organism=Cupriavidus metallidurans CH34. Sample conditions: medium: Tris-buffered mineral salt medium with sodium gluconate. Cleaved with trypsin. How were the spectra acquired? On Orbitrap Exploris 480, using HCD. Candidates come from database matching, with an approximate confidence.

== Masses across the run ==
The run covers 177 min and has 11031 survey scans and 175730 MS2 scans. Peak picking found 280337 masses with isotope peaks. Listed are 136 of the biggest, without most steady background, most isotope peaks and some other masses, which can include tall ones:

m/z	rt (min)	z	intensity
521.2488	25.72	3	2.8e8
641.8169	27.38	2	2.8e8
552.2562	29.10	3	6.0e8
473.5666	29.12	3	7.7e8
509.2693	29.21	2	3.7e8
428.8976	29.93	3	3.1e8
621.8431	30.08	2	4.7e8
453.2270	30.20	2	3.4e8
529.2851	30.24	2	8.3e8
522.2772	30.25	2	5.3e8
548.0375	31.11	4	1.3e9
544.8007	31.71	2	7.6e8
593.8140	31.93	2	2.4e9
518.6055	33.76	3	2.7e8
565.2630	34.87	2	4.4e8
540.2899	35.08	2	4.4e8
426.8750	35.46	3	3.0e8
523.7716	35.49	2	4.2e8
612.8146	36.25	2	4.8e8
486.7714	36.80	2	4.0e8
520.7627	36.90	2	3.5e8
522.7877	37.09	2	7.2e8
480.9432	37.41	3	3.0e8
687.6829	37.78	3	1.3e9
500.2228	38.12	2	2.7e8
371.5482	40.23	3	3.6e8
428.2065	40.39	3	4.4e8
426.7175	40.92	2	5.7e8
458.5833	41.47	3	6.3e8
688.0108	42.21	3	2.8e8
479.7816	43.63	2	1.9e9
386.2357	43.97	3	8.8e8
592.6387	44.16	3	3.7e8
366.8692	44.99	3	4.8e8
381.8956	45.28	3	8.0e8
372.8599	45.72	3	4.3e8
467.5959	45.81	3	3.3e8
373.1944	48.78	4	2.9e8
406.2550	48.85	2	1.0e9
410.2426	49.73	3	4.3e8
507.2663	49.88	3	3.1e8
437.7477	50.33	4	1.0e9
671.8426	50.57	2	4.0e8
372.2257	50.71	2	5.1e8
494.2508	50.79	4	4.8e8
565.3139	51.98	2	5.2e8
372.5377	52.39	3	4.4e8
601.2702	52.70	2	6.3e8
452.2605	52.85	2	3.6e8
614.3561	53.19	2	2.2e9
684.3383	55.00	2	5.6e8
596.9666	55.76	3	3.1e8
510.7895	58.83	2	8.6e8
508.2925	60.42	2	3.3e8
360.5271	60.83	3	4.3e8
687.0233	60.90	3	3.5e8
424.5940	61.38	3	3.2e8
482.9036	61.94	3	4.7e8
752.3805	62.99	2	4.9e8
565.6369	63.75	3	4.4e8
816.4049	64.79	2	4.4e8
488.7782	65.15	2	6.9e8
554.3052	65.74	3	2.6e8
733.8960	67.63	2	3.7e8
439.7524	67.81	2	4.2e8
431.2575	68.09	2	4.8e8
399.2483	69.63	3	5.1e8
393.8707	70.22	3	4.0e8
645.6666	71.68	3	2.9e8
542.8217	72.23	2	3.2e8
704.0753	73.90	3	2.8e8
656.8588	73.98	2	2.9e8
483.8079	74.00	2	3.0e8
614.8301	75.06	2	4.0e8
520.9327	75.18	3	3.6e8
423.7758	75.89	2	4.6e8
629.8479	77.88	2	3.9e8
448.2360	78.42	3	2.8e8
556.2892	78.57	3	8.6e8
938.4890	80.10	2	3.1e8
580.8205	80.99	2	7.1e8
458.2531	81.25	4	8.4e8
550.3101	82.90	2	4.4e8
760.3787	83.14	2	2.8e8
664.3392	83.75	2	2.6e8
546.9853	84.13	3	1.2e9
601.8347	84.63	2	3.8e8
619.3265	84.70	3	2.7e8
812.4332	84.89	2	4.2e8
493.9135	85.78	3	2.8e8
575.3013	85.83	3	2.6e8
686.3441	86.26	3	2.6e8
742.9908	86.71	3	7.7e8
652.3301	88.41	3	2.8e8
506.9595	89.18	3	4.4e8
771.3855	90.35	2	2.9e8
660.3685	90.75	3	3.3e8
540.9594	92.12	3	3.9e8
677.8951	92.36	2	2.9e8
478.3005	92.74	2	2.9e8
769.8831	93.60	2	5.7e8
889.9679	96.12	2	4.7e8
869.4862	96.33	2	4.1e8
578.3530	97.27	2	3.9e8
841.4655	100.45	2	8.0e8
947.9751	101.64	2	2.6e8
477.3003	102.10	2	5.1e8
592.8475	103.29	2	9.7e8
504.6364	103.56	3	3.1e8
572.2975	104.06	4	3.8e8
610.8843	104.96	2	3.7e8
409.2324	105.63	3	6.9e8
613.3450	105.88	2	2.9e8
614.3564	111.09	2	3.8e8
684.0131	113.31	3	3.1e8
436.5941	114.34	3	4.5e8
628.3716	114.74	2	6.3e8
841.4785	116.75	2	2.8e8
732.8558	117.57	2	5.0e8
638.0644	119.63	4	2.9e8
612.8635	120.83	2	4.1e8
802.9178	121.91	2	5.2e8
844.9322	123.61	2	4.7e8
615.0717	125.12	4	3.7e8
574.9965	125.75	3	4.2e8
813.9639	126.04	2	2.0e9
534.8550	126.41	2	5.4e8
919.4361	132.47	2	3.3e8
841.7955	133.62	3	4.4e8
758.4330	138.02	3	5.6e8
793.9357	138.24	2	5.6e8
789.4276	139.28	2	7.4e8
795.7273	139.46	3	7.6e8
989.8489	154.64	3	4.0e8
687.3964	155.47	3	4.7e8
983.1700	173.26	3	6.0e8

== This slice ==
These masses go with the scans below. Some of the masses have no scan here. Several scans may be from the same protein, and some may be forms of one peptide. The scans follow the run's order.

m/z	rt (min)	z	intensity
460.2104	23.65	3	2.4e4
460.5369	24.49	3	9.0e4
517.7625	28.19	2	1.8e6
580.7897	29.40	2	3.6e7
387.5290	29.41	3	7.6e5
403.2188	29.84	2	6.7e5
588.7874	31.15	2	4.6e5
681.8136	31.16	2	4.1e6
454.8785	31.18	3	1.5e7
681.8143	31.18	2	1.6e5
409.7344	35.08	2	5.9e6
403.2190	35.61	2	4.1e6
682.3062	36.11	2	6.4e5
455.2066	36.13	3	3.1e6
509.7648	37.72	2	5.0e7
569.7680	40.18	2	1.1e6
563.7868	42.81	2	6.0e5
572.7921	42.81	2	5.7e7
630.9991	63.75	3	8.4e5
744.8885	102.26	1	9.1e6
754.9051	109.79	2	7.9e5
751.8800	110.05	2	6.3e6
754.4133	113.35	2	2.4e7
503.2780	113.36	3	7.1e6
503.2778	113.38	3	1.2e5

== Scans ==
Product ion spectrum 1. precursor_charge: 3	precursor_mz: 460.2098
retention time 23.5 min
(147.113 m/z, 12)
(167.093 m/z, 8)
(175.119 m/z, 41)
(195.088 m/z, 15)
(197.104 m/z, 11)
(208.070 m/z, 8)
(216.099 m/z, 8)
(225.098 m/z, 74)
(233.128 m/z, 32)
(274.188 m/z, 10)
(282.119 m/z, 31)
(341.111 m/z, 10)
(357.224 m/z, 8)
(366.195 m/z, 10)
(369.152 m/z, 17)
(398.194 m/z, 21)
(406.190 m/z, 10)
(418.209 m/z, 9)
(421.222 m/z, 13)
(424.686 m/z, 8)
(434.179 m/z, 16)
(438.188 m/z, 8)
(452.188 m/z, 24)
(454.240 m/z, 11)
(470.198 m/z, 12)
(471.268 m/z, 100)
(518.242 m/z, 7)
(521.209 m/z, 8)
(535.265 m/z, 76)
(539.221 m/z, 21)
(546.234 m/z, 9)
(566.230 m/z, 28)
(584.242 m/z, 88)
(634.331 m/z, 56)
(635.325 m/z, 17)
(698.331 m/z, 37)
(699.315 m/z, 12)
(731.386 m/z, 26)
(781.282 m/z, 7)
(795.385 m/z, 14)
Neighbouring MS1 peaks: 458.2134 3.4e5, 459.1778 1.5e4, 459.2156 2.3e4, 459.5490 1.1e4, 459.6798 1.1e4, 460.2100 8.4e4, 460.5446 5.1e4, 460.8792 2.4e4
Peaks accounted for:
- 167.093: int. HG-CO
- 175.119: y1
- 195.088: int. HG
- 197.104: a2
- 216.099: int. TN
- 225.098: b2
- 274.188: y2
- 282.119: b3
- 357.224: y3-CH4SO
- 366.195: y6-CH4SO^2
- 369.152: b4
- 398.194: y6^2
- 421.222: y3
- 452.188: b5-H2O
- 470.198: b5
- 471.268: y4-CH4SO
- 518.242: y4-NH3
- 535.265: y4
- 566.230: b6-H2O
- 584.242: b6
- 634.331: y5-CH4SO
- 698.331: y5
- 731.386: y6-CH4SO
- 795.385: y6
ID: SHGSTNPYNM(ox)VR (secure)
From: Small ribosomal subunit protein uS5 (rpsE, Q1LI54)

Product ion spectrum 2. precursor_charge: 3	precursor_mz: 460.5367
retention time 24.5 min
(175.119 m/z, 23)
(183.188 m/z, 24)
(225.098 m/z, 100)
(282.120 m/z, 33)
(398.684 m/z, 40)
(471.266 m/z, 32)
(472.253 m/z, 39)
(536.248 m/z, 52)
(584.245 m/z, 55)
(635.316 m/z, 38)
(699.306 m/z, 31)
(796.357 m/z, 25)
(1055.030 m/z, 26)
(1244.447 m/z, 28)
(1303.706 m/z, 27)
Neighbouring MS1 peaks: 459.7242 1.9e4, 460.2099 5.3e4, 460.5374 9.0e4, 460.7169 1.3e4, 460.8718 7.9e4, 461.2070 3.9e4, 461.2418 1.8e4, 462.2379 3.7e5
Relative to scan 1, this peptide measures about 0.98 Da heavier. Shared peaks include scan 1's b2, b3, b6 and y1. Moved by the same mass, divided by the ion's charge: scan 1's y4 to 536.248, y5 to 699.306, y6 to 796.357, y6^2 to 398.684.
Peaks accounted for:
- 175.119: y1
- 225.098: b2
- 282.120: b3
- 398.684: y6^2
- 472.253: y4-CH4SO
- 536.248: y4
- 584.245: b6
- 635.316: y5-CH4SO
- 699.306: y5
- 796.357: y6
ID: SHGSTNPYN(deam)M(ox)VR (probable)
From: Small ribosomal subunit protein uS5 (rpsE, Q1LI54)

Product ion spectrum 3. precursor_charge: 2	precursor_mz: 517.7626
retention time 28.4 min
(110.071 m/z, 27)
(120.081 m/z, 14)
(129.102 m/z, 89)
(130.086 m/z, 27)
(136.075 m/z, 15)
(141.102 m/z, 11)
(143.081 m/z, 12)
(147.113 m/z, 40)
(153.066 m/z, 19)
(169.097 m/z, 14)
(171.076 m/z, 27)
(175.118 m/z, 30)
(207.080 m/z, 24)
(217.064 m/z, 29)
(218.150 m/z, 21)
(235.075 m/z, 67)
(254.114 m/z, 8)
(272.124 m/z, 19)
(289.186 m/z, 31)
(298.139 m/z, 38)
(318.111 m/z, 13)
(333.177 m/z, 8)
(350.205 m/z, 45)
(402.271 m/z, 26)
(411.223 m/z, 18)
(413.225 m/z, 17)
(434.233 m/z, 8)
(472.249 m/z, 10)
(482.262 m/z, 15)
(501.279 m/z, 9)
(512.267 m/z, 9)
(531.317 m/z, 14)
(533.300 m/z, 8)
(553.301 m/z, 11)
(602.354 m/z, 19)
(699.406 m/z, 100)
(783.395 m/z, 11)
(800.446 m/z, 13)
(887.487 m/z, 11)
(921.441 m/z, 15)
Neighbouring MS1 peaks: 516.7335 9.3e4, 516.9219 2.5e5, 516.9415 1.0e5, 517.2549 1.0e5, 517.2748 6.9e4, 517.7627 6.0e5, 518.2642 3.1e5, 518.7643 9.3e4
Peaks accounted for:
- 129.102: y1-H2O
- 130.086: y1-NH3
- 141.102: int. PA-CO
- 143.081: int. AA
- 147.113: y1
- 169.097: int. PA
- 171.076: b2-CH4SO
- 207.080: a2
- 217.064: b2-H2O
- 218.150: y2
- 235.075: b2
- 272.124: b3-CH4SO
- 289.186: y3
- 298.139: int. PAE
- 318.111: b3-H2O
- 350.205: y7^2
- 402.271: y4
- 411.223: int. PAEI
- 482.262: int. PAEIA
- 531.317: y5
- 553.301: int. PAEIAA
- 602.354: y6
- 699.406: y7
- 800.446: y8
- 887.487: y9
ID: M(ox)STPAEIAAK (secure)
From: Small ribosomal subunit protein uS5 (rpsE, Q1LI54)

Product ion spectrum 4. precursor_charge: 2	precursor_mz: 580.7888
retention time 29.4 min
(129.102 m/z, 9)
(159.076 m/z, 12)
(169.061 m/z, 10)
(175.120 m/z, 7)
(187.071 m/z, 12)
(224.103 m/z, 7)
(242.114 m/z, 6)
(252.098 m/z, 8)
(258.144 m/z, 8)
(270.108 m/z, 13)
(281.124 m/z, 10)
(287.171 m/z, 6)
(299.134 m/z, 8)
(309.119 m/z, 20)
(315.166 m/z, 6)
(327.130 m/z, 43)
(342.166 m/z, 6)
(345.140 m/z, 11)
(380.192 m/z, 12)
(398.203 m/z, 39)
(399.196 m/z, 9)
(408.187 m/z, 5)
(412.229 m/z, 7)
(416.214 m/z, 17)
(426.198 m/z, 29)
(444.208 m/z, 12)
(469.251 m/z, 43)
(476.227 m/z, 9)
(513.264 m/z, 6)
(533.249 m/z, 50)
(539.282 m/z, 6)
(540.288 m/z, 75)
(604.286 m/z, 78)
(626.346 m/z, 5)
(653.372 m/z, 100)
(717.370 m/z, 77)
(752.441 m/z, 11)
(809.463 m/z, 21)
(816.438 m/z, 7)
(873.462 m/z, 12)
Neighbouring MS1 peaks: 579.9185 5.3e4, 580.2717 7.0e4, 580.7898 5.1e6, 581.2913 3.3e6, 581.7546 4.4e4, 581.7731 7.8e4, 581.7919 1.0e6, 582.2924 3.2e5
Peaks accounted for:
- 159.076: a2
- 169.061: b2-H2O
- 175.120: y1
- 187.071: b2
- 258.144: int. TGV
- 270.108: b3-H2O
- 315.166: int. GTGV
- 327.130: b4-H2O
- 345.140: b4
- 412.229: y4-CH4SO
- 416.214: a5
- 426.198: b5-H2O
- 444.208: b5
- 469.251: y5-CH4SO
- 476.227: y4
- 533.249: y5
- 539.282: b6-H2O
- 540.288: y6-CH4SO
- 604.286: y6
- 653.372: y7-CH4SO
- 717.370: y7
- 752.441: y8-CH4SO
- 809.463: y9-CH4SO
- 816.438: y8
- 873.462: y9
ID: EGTGVIAGGPM(ox)R (secure)
From: Small ribosomal subunit protein uS5 (rpsE, Q1LI54)

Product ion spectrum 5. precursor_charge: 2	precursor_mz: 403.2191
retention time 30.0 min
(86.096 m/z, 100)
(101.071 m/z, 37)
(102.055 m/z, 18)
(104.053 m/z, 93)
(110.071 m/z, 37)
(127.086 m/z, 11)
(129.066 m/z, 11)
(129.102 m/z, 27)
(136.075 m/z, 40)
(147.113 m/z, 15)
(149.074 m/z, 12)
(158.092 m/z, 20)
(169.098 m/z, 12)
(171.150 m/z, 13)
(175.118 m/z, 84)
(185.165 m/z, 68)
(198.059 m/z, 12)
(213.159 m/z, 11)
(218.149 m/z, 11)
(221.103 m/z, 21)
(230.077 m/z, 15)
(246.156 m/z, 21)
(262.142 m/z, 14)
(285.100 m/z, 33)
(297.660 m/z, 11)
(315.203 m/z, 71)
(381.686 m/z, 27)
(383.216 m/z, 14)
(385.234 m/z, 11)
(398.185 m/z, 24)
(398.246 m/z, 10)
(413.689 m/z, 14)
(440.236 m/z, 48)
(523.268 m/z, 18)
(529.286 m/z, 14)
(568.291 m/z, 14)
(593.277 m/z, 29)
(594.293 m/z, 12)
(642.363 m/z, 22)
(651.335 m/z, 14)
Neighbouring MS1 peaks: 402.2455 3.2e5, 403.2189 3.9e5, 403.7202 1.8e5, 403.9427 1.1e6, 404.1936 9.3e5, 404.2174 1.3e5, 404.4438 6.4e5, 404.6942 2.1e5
Peaks accounted for:
- 86.096: imm. L/I
- 104.053: imm. M
- 129.102: y1-H2O
- 147.113: y1
- 185.165: a2
- 213.159: b2
- 218.149: y2
- 315.203: y3
- 593.277: y5
- 642.363: y6-CH4SO
ID: VLM(ox)MPAK (uncertain) or VLMM(ox)PAK (outside chance)
The fragments leave the site open.
From: Small ribosomal subunit protein uS5 (rpsE, Q1LI54)
Further peaks fit a co-eluting peptide: M(ox)HILGAMQGAM(ox)GHAR, charge 4, m/z 403.94; its peaks: y1 175.118, y2 246.156, b2 285.100, y3 383.216, b3 398.185, y4 440.236, b5 568.291

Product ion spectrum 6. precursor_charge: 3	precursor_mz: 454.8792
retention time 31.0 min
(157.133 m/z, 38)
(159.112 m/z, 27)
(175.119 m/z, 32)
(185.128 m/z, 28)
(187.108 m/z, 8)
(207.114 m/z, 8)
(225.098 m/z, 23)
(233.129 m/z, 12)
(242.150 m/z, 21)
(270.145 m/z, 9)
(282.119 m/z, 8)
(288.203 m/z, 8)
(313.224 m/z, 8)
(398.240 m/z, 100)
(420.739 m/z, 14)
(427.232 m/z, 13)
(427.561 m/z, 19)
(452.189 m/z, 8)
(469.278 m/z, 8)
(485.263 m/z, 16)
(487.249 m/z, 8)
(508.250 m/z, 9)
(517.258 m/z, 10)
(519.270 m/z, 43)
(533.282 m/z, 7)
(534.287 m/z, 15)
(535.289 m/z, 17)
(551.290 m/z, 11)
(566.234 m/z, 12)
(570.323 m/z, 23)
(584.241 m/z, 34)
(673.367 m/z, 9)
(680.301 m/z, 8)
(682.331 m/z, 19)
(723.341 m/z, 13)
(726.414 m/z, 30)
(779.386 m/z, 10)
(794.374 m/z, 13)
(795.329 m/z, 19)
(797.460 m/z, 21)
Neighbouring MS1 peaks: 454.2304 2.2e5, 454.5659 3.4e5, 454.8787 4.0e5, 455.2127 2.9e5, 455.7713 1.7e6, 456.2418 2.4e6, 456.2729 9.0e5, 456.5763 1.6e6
Relative to scan 1, the neutral mass is about 15.99 Da lighter. Recurring here: scan 1's b2, b3, b6 and y1. Moved by the same mass: scan 1's y4 to 519.270, y5 to 682.331, y6 to 779.386.
Peaks accounted for:
- 175.119: y1
- 225.098: b2
- 282.119: b3
- 452.189: b5-H2O
- 519.270: y4
- 566.234: b6-H2O
- 584.241: b6
- 682.331: y5
- 779.386: y6
ID: SHGSTNPYNMVR (secure)
From: Small ribosomal subunit protein uS5 (rpsE, Q1LI54)

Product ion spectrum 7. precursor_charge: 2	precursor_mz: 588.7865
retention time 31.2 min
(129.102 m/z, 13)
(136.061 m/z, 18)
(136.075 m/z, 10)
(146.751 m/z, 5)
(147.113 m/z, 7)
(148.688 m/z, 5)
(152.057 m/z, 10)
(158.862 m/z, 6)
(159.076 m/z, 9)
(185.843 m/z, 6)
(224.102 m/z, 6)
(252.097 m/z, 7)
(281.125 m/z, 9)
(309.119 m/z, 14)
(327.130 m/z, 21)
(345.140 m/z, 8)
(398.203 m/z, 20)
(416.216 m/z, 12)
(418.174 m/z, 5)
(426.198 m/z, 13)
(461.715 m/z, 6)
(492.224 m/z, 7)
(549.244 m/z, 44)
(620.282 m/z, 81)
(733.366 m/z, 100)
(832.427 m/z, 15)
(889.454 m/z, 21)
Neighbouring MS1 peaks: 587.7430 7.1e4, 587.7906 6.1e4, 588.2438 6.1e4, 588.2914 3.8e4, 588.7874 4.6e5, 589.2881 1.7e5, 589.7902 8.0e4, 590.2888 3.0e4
Relative to scan 4, the neutral mass is about 16.00 Da heavier. The peaks in common include that scan's b4. Shifted by that mass: that scan's y4 to 492.224, y5 to 549.244, y6 to 620.282, y7 to 733.366, y8 to 832.427.
Peaks accounted for:
- 159.076: a2
- 327.130: b4-H2O
- 345.140: b4
- 418.174: y3-NH3
- 426.198: b5-H2O
- 492.224: y4
- 549.244: y5
- 620.282: y6
- 733.366: y7
- 832.427: y8
- 889.454: y9
ID: EGTGVIAGGPM(diox)R (probable)
From: Small ribosomal subunit protein uS5 (rpsE, Q1LI54)

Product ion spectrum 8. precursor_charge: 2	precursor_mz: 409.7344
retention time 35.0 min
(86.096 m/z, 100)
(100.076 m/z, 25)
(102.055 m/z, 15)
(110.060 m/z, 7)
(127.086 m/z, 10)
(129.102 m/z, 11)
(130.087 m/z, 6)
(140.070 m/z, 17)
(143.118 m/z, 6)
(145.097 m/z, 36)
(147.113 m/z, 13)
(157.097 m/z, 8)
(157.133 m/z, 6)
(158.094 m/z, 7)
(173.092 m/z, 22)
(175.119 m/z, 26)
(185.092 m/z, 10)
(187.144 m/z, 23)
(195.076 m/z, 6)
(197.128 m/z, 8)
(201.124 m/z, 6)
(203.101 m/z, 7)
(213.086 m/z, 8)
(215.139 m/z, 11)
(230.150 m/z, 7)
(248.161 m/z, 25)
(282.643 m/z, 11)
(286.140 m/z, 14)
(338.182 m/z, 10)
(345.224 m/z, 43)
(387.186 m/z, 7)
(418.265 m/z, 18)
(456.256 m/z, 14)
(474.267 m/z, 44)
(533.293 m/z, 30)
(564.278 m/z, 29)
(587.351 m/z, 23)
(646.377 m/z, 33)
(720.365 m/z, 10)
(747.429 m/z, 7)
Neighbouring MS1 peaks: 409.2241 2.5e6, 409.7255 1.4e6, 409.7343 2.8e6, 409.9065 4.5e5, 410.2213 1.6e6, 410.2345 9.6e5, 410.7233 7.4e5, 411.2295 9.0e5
Peaks accounted for:
- 86.096: imm. L/I
- 129.102: y1-H2O
- 130.087: y1-NH3
- 145.097: a2
- 147.113: y1
- 173.092: b2
- 187.144: int. TL-CO
- 197.128: int. TL-H2O
- 201.124: y4-NH3^2
- 215.139: int. TL
- 230.150: y2-H2O
- 248.161: y2
- 286.140: int. LDG
- 387.186: int. TLDG
- 418.265: y4
- 533.293: y5
- 646.377: y6
- 747.429: y7
ID: ATLDGLTK (secure)
From: Small ribosomal subunit protein uS5 (rpsE, Q1LI54)

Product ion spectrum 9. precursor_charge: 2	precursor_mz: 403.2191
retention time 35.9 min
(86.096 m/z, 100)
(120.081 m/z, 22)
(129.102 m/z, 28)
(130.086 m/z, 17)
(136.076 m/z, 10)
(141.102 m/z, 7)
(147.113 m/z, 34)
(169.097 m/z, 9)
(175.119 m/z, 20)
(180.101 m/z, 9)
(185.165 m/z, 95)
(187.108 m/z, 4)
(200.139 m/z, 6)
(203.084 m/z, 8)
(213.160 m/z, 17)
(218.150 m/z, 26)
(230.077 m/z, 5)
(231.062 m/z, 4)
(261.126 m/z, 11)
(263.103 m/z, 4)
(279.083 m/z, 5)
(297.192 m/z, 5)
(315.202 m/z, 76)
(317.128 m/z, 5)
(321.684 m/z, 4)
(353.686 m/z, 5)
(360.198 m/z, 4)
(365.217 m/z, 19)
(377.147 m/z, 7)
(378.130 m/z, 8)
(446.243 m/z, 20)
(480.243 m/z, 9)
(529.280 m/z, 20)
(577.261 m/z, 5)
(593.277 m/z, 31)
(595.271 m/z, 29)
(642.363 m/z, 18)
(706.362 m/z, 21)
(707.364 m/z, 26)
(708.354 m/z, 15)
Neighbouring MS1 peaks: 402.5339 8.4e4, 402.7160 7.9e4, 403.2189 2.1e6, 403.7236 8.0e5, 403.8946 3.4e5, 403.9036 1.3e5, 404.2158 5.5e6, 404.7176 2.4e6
Peaks accounted for:
- 86.096: imm. L/I
- 129.102: y1-H2O
- 130.086: y1-NH3
- 141.102: int. PA-CO
- 147.113: y1
- 169.097: int. PA
- 185.165: a2
- 200.139: y2-H2O
- 213.160: b2
- 218.150: y2
- 261.126: int. LM(ox)
- 279.083: int. M(ox)M
- 297.192: y3-H2O
- 315.202: y3
- 321.684: y6-CH4SO^2
- 353.686: y6^2
- 360.198: b3
- 446.243: y4
- 529.280: y5-CH4SO
- 593.277: y5
- 642.363: y6-CH4SO
- 706.362: y6
ID: VLM(ox)MPAK (secure)
From: Small ribosomal subunit protein uS5 (rpsE, Q1LI54)

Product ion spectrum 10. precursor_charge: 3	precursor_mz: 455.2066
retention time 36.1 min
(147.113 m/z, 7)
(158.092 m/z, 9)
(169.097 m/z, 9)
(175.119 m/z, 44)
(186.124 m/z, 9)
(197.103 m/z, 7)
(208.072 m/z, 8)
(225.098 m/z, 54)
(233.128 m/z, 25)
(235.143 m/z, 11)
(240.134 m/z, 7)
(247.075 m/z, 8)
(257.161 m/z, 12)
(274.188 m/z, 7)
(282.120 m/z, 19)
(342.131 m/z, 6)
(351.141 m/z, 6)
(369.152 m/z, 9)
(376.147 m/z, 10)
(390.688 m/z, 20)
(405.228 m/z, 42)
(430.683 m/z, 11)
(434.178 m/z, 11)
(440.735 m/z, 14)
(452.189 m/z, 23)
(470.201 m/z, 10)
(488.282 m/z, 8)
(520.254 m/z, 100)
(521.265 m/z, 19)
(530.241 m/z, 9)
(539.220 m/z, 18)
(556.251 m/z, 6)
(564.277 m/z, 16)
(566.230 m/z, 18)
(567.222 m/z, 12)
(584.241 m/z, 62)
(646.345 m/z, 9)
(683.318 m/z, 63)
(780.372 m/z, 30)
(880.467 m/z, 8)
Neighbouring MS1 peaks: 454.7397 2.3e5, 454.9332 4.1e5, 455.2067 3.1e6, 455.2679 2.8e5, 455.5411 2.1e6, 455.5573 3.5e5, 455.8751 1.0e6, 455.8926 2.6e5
Compared with scan 6, the neutral mass is about 0.98 Da heavier. The peaks in common include scan 6's b2, b3, b6 and y1. Moved by the same mass: scan 6's y4 to 520.254, y5 to 683.318, y6 to 780.372.
Peaks accounted for:
- 158.092: y1-NH3
- 175.119: y1
- 197.103: a2
- 225.098: b2
- 247.075: int. N(deam)M
- 257.161: y2-NH3
- 274.188: y2
- 282.120: b3
- 351.141: b4-H2O
- 369.152: b4
- 376.147: int. PYN(deam)
- 390.688: y6^2
- 405.228: y3
- 452.189: b5-H2O
- 470.201: b5
- 520.254: y4
- 556.251: a6
- 566.230: b6-H2O
- 567.222: b6-NH3
- 584.241: b6
- 683.318: y5
- 780.372: y6
ID: SHGSTNPYN(deam)MVR (secure)
From: Small ribosomal subunit protein uS5 (rpsE, Q1LI54)

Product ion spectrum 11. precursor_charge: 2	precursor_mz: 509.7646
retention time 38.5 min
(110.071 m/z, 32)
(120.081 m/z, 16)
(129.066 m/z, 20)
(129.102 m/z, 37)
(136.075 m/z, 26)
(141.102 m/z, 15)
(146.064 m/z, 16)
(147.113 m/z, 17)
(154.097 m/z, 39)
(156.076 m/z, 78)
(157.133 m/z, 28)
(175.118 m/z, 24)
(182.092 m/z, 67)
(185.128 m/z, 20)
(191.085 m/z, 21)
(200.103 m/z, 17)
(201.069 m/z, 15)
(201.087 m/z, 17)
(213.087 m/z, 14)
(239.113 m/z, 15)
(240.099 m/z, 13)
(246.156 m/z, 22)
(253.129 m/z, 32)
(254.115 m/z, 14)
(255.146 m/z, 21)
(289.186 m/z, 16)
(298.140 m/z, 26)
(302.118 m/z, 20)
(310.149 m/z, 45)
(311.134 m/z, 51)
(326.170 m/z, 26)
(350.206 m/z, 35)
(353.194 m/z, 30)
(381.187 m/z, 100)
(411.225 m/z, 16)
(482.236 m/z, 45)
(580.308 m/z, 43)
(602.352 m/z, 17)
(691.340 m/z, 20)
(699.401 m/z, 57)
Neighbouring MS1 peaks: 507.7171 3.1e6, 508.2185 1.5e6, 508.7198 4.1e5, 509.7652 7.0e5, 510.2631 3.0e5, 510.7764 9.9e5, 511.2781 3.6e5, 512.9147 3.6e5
Compared with scan 3, this peptide measures about 16.00 Da lighter. Shared peaks include scan 3's y1, y3, y6, y7 and y7^2.
Peaks accounted for:
- 129.102: y1-H2O
- 147.113: y1
- 191.085: a2
- 201.069: b2-H2O
- 289.186: y3
- 302.118: b3-H2O
- 350.206: y7^2
- 602.352: y6
- 699.401: y7
ID: MSTPAEIAAK (probable)
From: Small ribosomal subunit protein uS5 (rpsE, Q1LI54)

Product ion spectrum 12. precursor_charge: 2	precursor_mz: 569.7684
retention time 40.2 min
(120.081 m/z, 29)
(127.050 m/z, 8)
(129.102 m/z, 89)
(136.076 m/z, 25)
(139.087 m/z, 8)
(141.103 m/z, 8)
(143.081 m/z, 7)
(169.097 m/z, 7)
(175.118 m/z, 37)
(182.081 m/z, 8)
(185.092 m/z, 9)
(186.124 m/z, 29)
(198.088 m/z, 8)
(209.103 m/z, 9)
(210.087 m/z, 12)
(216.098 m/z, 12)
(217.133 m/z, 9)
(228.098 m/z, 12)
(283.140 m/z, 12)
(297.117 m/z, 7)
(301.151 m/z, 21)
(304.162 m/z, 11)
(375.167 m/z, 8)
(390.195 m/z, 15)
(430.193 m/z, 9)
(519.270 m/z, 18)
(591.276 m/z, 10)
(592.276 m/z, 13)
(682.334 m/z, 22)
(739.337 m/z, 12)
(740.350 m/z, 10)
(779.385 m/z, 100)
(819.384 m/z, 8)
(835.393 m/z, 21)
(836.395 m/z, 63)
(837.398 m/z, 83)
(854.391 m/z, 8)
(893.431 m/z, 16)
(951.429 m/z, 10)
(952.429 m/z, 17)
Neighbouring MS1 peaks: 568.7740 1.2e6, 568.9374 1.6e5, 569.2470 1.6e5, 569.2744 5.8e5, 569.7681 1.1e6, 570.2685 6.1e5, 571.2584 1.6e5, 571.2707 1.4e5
Against scan 6, the neutral mass is about 224.09 Da lighter. Shared peaks include that scan's y1, y4, y5 and y6.
Peaks accounted for:
- 127.050: b2-H2O
- 136.076: imm. Y
- 175.118: y1
- 228.098: b3-H2O
- 375.167: int. NPY
- 390.195: y6^2
- 519.270: y4
- 682.334: y5
- 779.385: y6
- 893.431: y7
ID: GSTNPYNMVR (secure)
From: Small ribosomal subunit protein uS5 (rpsE, Q1LI54)

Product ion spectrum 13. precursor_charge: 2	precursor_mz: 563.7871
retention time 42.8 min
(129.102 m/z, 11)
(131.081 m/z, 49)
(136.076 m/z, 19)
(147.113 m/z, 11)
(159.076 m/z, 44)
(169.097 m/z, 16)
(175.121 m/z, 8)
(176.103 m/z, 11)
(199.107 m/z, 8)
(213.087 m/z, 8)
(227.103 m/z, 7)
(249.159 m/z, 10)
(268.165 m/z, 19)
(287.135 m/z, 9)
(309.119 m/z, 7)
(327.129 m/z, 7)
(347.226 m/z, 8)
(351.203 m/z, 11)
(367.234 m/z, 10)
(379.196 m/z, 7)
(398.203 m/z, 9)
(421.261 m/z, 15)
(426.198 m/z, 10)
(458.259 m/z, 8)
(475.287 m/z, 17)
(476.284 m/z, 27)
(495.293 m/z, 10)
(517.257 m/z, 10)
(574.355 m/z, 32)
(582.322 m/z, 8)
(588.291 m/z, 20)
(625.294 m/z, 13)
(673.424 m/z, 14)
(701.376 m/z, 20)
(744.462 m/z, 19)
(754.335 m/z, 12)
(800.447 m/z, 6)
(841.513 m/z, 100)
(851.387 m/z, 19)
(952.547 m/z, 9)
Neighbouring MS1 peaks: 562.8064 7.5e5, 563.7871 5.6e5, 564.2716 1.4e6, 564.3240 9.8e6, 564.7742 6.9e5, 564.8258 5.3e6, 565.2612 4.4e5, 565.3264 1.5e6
Peaks accounted for:
- 175.121: y1
- 309.119: b4-H2O
- 327.129: b4
- 398.203: a5
- 426.198: b5
- 517.257: y5
- 588.291: y6
- 701.376: y7
- 800.447: y8
ID: (pyro)-EGTGVIAGGPMR (outside chance)
From: Small ribosomal subunit protein uS5 (rpsE, Q1LI54), if the peptide is right

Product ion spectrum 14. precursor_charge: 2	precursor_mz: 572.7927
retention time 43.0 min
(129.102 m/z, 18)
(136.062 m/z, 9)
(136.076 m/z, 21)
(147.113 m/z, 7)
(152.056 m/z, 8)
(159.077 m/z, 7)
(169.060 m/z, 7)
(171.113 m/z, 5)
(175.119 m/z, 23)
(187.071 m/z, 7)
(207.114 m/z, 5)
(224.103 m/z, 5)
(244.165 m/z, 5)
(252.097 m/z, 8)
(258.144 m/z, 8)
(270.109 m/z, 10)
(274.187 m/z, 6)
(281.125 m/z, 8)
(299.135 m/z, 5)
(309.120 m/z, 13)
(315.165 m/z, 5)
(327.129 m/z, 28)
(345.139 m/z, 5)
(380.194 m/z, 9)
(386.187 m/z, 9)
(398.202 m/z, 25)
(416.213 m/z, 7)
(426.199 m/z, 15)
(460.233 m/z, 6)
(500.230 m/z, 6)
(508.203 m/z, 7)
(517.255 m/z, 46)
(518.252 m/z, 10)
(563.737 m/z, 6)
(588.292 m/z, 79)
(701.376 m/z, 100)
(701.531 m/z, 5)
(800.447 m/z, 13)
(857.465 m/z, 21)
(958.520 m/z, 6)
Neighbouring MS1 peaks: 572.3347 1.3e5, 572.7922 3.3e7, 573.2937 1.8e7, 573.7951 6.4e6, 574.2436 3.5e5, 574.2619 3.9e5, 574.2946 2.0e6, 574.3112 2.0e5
Against scan 4, the neutral mass is about 15.99 Da lighter. The peaks in common include scan 4's b2, b4 and y1. Moved by the same mass: scan 4's y4 to 460.233, y5 to 517.255, y6 to 588.292, y7 to 701.376, y8 to 800.447.
Peaks accounted for:
- 159.077: a2
- 169.060: b2-H2O
- 175.119: y1
- 187.071: b2
- 258.144: int. TGV
- 270.109: b3-H2O
- 315.165: int. GTGV
- 327.129: b4-H2O
- 345.139: b4
- 386.187: y3-NH3
- 426.199: b5-H2O
- 460.233: y4
- 500.230: y5-NH3
- 517.255: y5
- 588.292: y6
- 701.376: y7
- 800.447: y8
- 857.465: y9
- 958.520: y10
ID: EGTGVIAGGPMR (secure)
From: Small ribosomal subunit protein uS5 (rpsE, Q1LI54)

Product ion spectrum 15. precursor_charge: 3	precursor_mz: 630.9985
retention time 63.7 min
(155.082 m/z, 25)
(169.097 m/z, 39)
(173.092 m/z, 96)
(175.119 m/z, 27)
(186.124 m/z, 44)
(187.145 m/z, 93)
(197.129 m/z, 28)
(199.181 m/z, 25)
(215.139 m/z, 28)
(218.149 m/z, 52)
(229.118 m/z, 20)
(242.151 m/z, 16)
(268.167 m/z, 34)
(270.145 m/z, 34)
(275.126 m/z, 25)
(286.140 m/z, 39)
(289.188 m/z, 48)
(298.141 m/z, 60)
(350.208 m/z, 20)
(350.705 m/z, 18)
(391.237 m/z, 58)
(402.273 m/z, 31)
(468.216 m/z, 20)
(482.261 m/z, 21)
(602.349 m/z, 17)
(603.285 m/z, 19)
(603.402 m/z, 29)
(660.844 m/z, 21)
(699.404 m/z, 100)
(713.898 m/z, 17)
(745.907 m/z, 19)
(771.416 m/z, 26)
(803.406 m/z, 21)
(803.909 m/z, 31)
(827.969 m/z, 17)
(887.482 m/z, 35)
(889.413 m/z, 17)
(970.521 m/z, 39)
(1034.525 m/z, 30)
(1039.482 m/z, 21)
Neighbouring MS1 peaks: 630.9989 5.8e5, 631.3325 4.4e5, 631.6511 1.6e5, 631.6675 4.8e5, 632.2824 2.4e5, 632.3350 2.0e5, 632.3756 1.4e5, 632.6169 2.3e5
Relative to scan 3, the neutral mass is about 856.46 Da heavier. The peaks in common include that scan's y2, y3, y4, y6, y7, y7^2 and y9.
Peaks accounted for:
- 155.082: b2-H2O
- 169.097: int. PA
- 173.092: b2
- 187.145: int. TL-CO
- 197.129: int. TL-H2O
- 215.139: int. TL
- 218.149: y2
- 229.118: int. LD
- 268.167: b3-H2O
- 270.145: int. TPA
- 286.140: int. LDG
- 289.188: y3
- 298.141: int. PAE
- 350.208: y7^2
- 402.273: y4
- 482.261: int. PAEIA
- 602.349: y6
- 660.844: y12^2
- 699.404: y7
- 713.898: y14-CH4SO^2
- 745.907: y14^2
- 771.416: y15-CH4SO^2
- 803.406: y15^2
- 803.909: y15^2 M+1
- 887.482: y9
- 970.521: y10-CH4SO
- 1034.525: y10
ID: ATLDGLTK(cam)M(ox)STPAEIAAK (favoured)
From: Small ribosomal subunit protein uS5 (rpsE, Q1LI54), if the peptide is right

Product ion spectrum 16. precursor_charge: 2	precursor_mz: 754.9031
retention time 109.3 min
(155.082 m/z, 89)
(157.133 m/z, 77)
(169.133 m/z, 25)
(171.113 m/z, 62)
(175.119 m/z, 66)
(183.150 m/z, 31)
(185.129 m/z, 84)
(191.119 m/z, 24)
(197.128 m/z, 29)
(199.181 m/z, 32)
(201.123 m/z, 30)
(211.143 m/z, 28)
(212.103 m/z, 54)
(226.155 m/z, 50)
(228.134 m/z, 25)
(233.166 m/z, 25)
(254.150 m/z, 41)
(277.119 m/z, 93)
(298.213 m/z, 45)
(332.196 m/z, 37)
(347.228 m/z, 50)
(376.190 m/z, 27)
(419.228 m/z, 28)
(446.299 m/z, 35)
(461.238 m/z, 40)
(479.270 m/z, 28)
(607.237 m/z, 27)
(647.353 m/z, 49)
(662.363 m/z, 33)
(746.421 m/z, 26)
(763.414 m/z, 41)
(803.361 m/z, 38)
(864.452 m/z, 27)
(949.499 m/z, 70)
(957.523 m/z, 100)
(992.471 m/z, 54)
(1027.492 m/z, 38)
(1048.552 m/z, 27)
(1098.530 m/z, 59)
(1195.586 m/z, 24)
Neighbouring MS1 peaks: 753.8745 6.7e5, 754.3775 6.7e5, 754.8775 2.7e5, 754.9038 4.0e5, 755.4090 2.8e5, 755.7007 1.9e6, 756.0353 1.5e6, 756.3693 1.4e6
Peaks accounted for:
- 157.133: a2
- 185.129: b2
- 332.196: b3
- 347.228: y3
- 446.299: y4
- 461.238: b4
- 662.363: y6
- 949.499: y9
ID: AIFEVMGVTN(deam)VVTK (probable)
From: Small ribosomal subunit protein uS5 (rpsE, Q1LI54)

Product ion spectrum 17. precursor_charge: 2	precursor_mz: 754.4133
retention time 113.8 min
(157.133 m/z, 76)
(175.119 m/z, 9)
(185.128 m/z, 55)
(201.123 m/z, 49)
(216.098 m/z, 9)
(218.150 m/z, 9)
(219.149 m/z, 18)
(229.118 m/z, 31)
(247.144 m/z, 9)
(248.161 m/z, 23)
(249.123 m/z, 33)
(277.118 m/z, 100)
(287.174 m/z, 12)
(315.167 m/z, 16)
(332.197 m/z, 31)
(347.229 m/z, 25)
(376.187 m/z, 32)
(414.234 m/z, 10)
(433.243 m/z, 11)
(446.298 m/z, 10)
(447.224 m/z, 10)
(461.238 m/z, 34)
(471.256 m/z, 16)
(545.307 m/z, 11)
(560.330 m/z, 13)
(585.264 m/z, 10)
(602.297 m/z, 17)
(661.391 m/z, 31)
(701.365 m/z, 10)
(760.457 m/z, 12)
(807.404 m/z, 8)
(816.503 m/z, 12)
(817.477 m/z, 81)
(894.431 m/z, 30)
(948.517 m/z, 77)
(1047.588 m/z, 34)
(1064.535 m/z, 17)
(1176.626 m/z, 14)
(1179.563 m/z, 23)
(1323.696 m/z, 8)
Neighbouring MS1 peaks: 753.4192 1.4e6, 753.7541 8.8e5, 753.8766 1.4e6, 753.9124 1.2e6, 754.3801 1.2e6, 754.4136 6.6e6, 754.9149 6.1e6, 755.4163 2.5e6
Against scan 16, this peptide measures about 0.98 Da lighter. Shared peaks include scan 16's b2, b3, b4, y3 and y4. Shifted by that mass: scan 16's y6 to 661.391, y9 to 948.517.
Peaks accounted for:
- 157.133: a2
- 185.128: b2
- 201.123: int. VT
- 216.098: int. TN
- 248.161: y2
- 249.123: int. FE-CO
- 277.118: int. FE
- 315.167: int. VTN
- 332.197: b3
- 347.229: y3
- 376.187: int. FEV
- 414.234: int. VTNV
- 433.243: a4
- 446.298: y4
- 461.238: b4
- 661.391: y6
- 760.457: y7
- 817.477: y8
- 948.517: y9
- 1047.588: y10
- 1176.626: y11
- 1323.696: y12
ID: AIFEVMGVTNVVTK (secure)
From: Small ribosomal subunit protein uS5 (rpsE, Q1LI54)
Further peaks fit a co-eluting peptide: DLVDGLSFDELQR, charge 2, m/z 753.88; its peaks: y1 175.119, b2 229.118, y4 545.307, y6 807.404, y7 894.431, y9 1064.535, y10 1179.563

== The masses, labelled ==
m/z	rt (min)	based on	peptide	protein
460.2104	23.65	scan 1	SHGSTNPYNM(ox)VR	rpsE
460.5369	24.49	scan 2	SHGSTNPYN(deam)M(ox)VR	rpsE
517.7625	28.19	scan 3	M(ox)STPAEIAAK	rpsE
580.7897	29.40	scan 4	EGTGVIAGGPM(ox)R	rpsE
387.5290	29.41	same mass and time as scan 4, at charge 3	EGTGVIAGGPM(ox)R	rpsE
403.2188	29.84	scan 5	VLM(ox)MPAK (site uncertain)	rpsE
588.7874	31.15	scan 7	EGTGVIAGGPM(diox)R	rpsE
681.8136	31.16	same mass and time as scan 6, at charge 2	SHGSTNPYNMVR	rpsE
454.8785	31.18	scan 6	SHGSTNPYNMVR	rpsE
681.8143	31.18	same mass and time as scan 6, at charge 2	SHGSTNPYNMVR	rpsE
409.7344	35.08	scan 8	ATLDGLTK	rpsE
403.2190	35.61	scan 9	VLM(ox)MPAK	rpsE
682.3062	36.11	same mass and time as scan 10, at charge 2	SHGSTNPYN(deam)MVR	rpsE
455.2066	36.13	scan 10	SHGSTNPYN(deam)MVR	rpsE
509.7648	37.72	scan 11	MSTPAEIAAK	rpsE
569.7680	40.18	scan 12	GSTNPYNMVR	rpsE
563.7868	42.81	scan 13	(pyro)-EGTGVIAGGPMR (only a guess)	rpsE, if the peptide is right
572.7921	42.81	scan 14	EGTGVIAGGPMR	rpsE
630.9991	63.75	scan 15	ATLDGLTK(cam)M(ox)STPAEIAAK (uncertain)	rpsE, if the peptide is right
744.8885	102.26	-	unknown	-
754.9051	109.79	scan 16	AIFEVMGVTN(deam)VVTK	rpsE
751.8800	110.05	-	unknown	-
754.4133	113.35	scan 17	AIFEVMGVTNVVTK	rpsE
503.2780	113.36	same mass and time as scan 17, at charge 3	AIFEVMGVTNVVTK	rpsE
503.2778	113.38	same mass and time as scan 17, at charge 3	AIFEVMGVTNVVTK	rpsE

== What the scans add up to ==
- Scans 1, 2, 3, 4, 5, 6, 7, 8, 9, 10, 11, 12, 14, 16 and 17: 7 peptides of Small ribosomal subunit protein uS5 (rpsE, Q1LI54). These scans cover residues 100-162 of its 172 residues. Scans 13 and 15 may belong here too.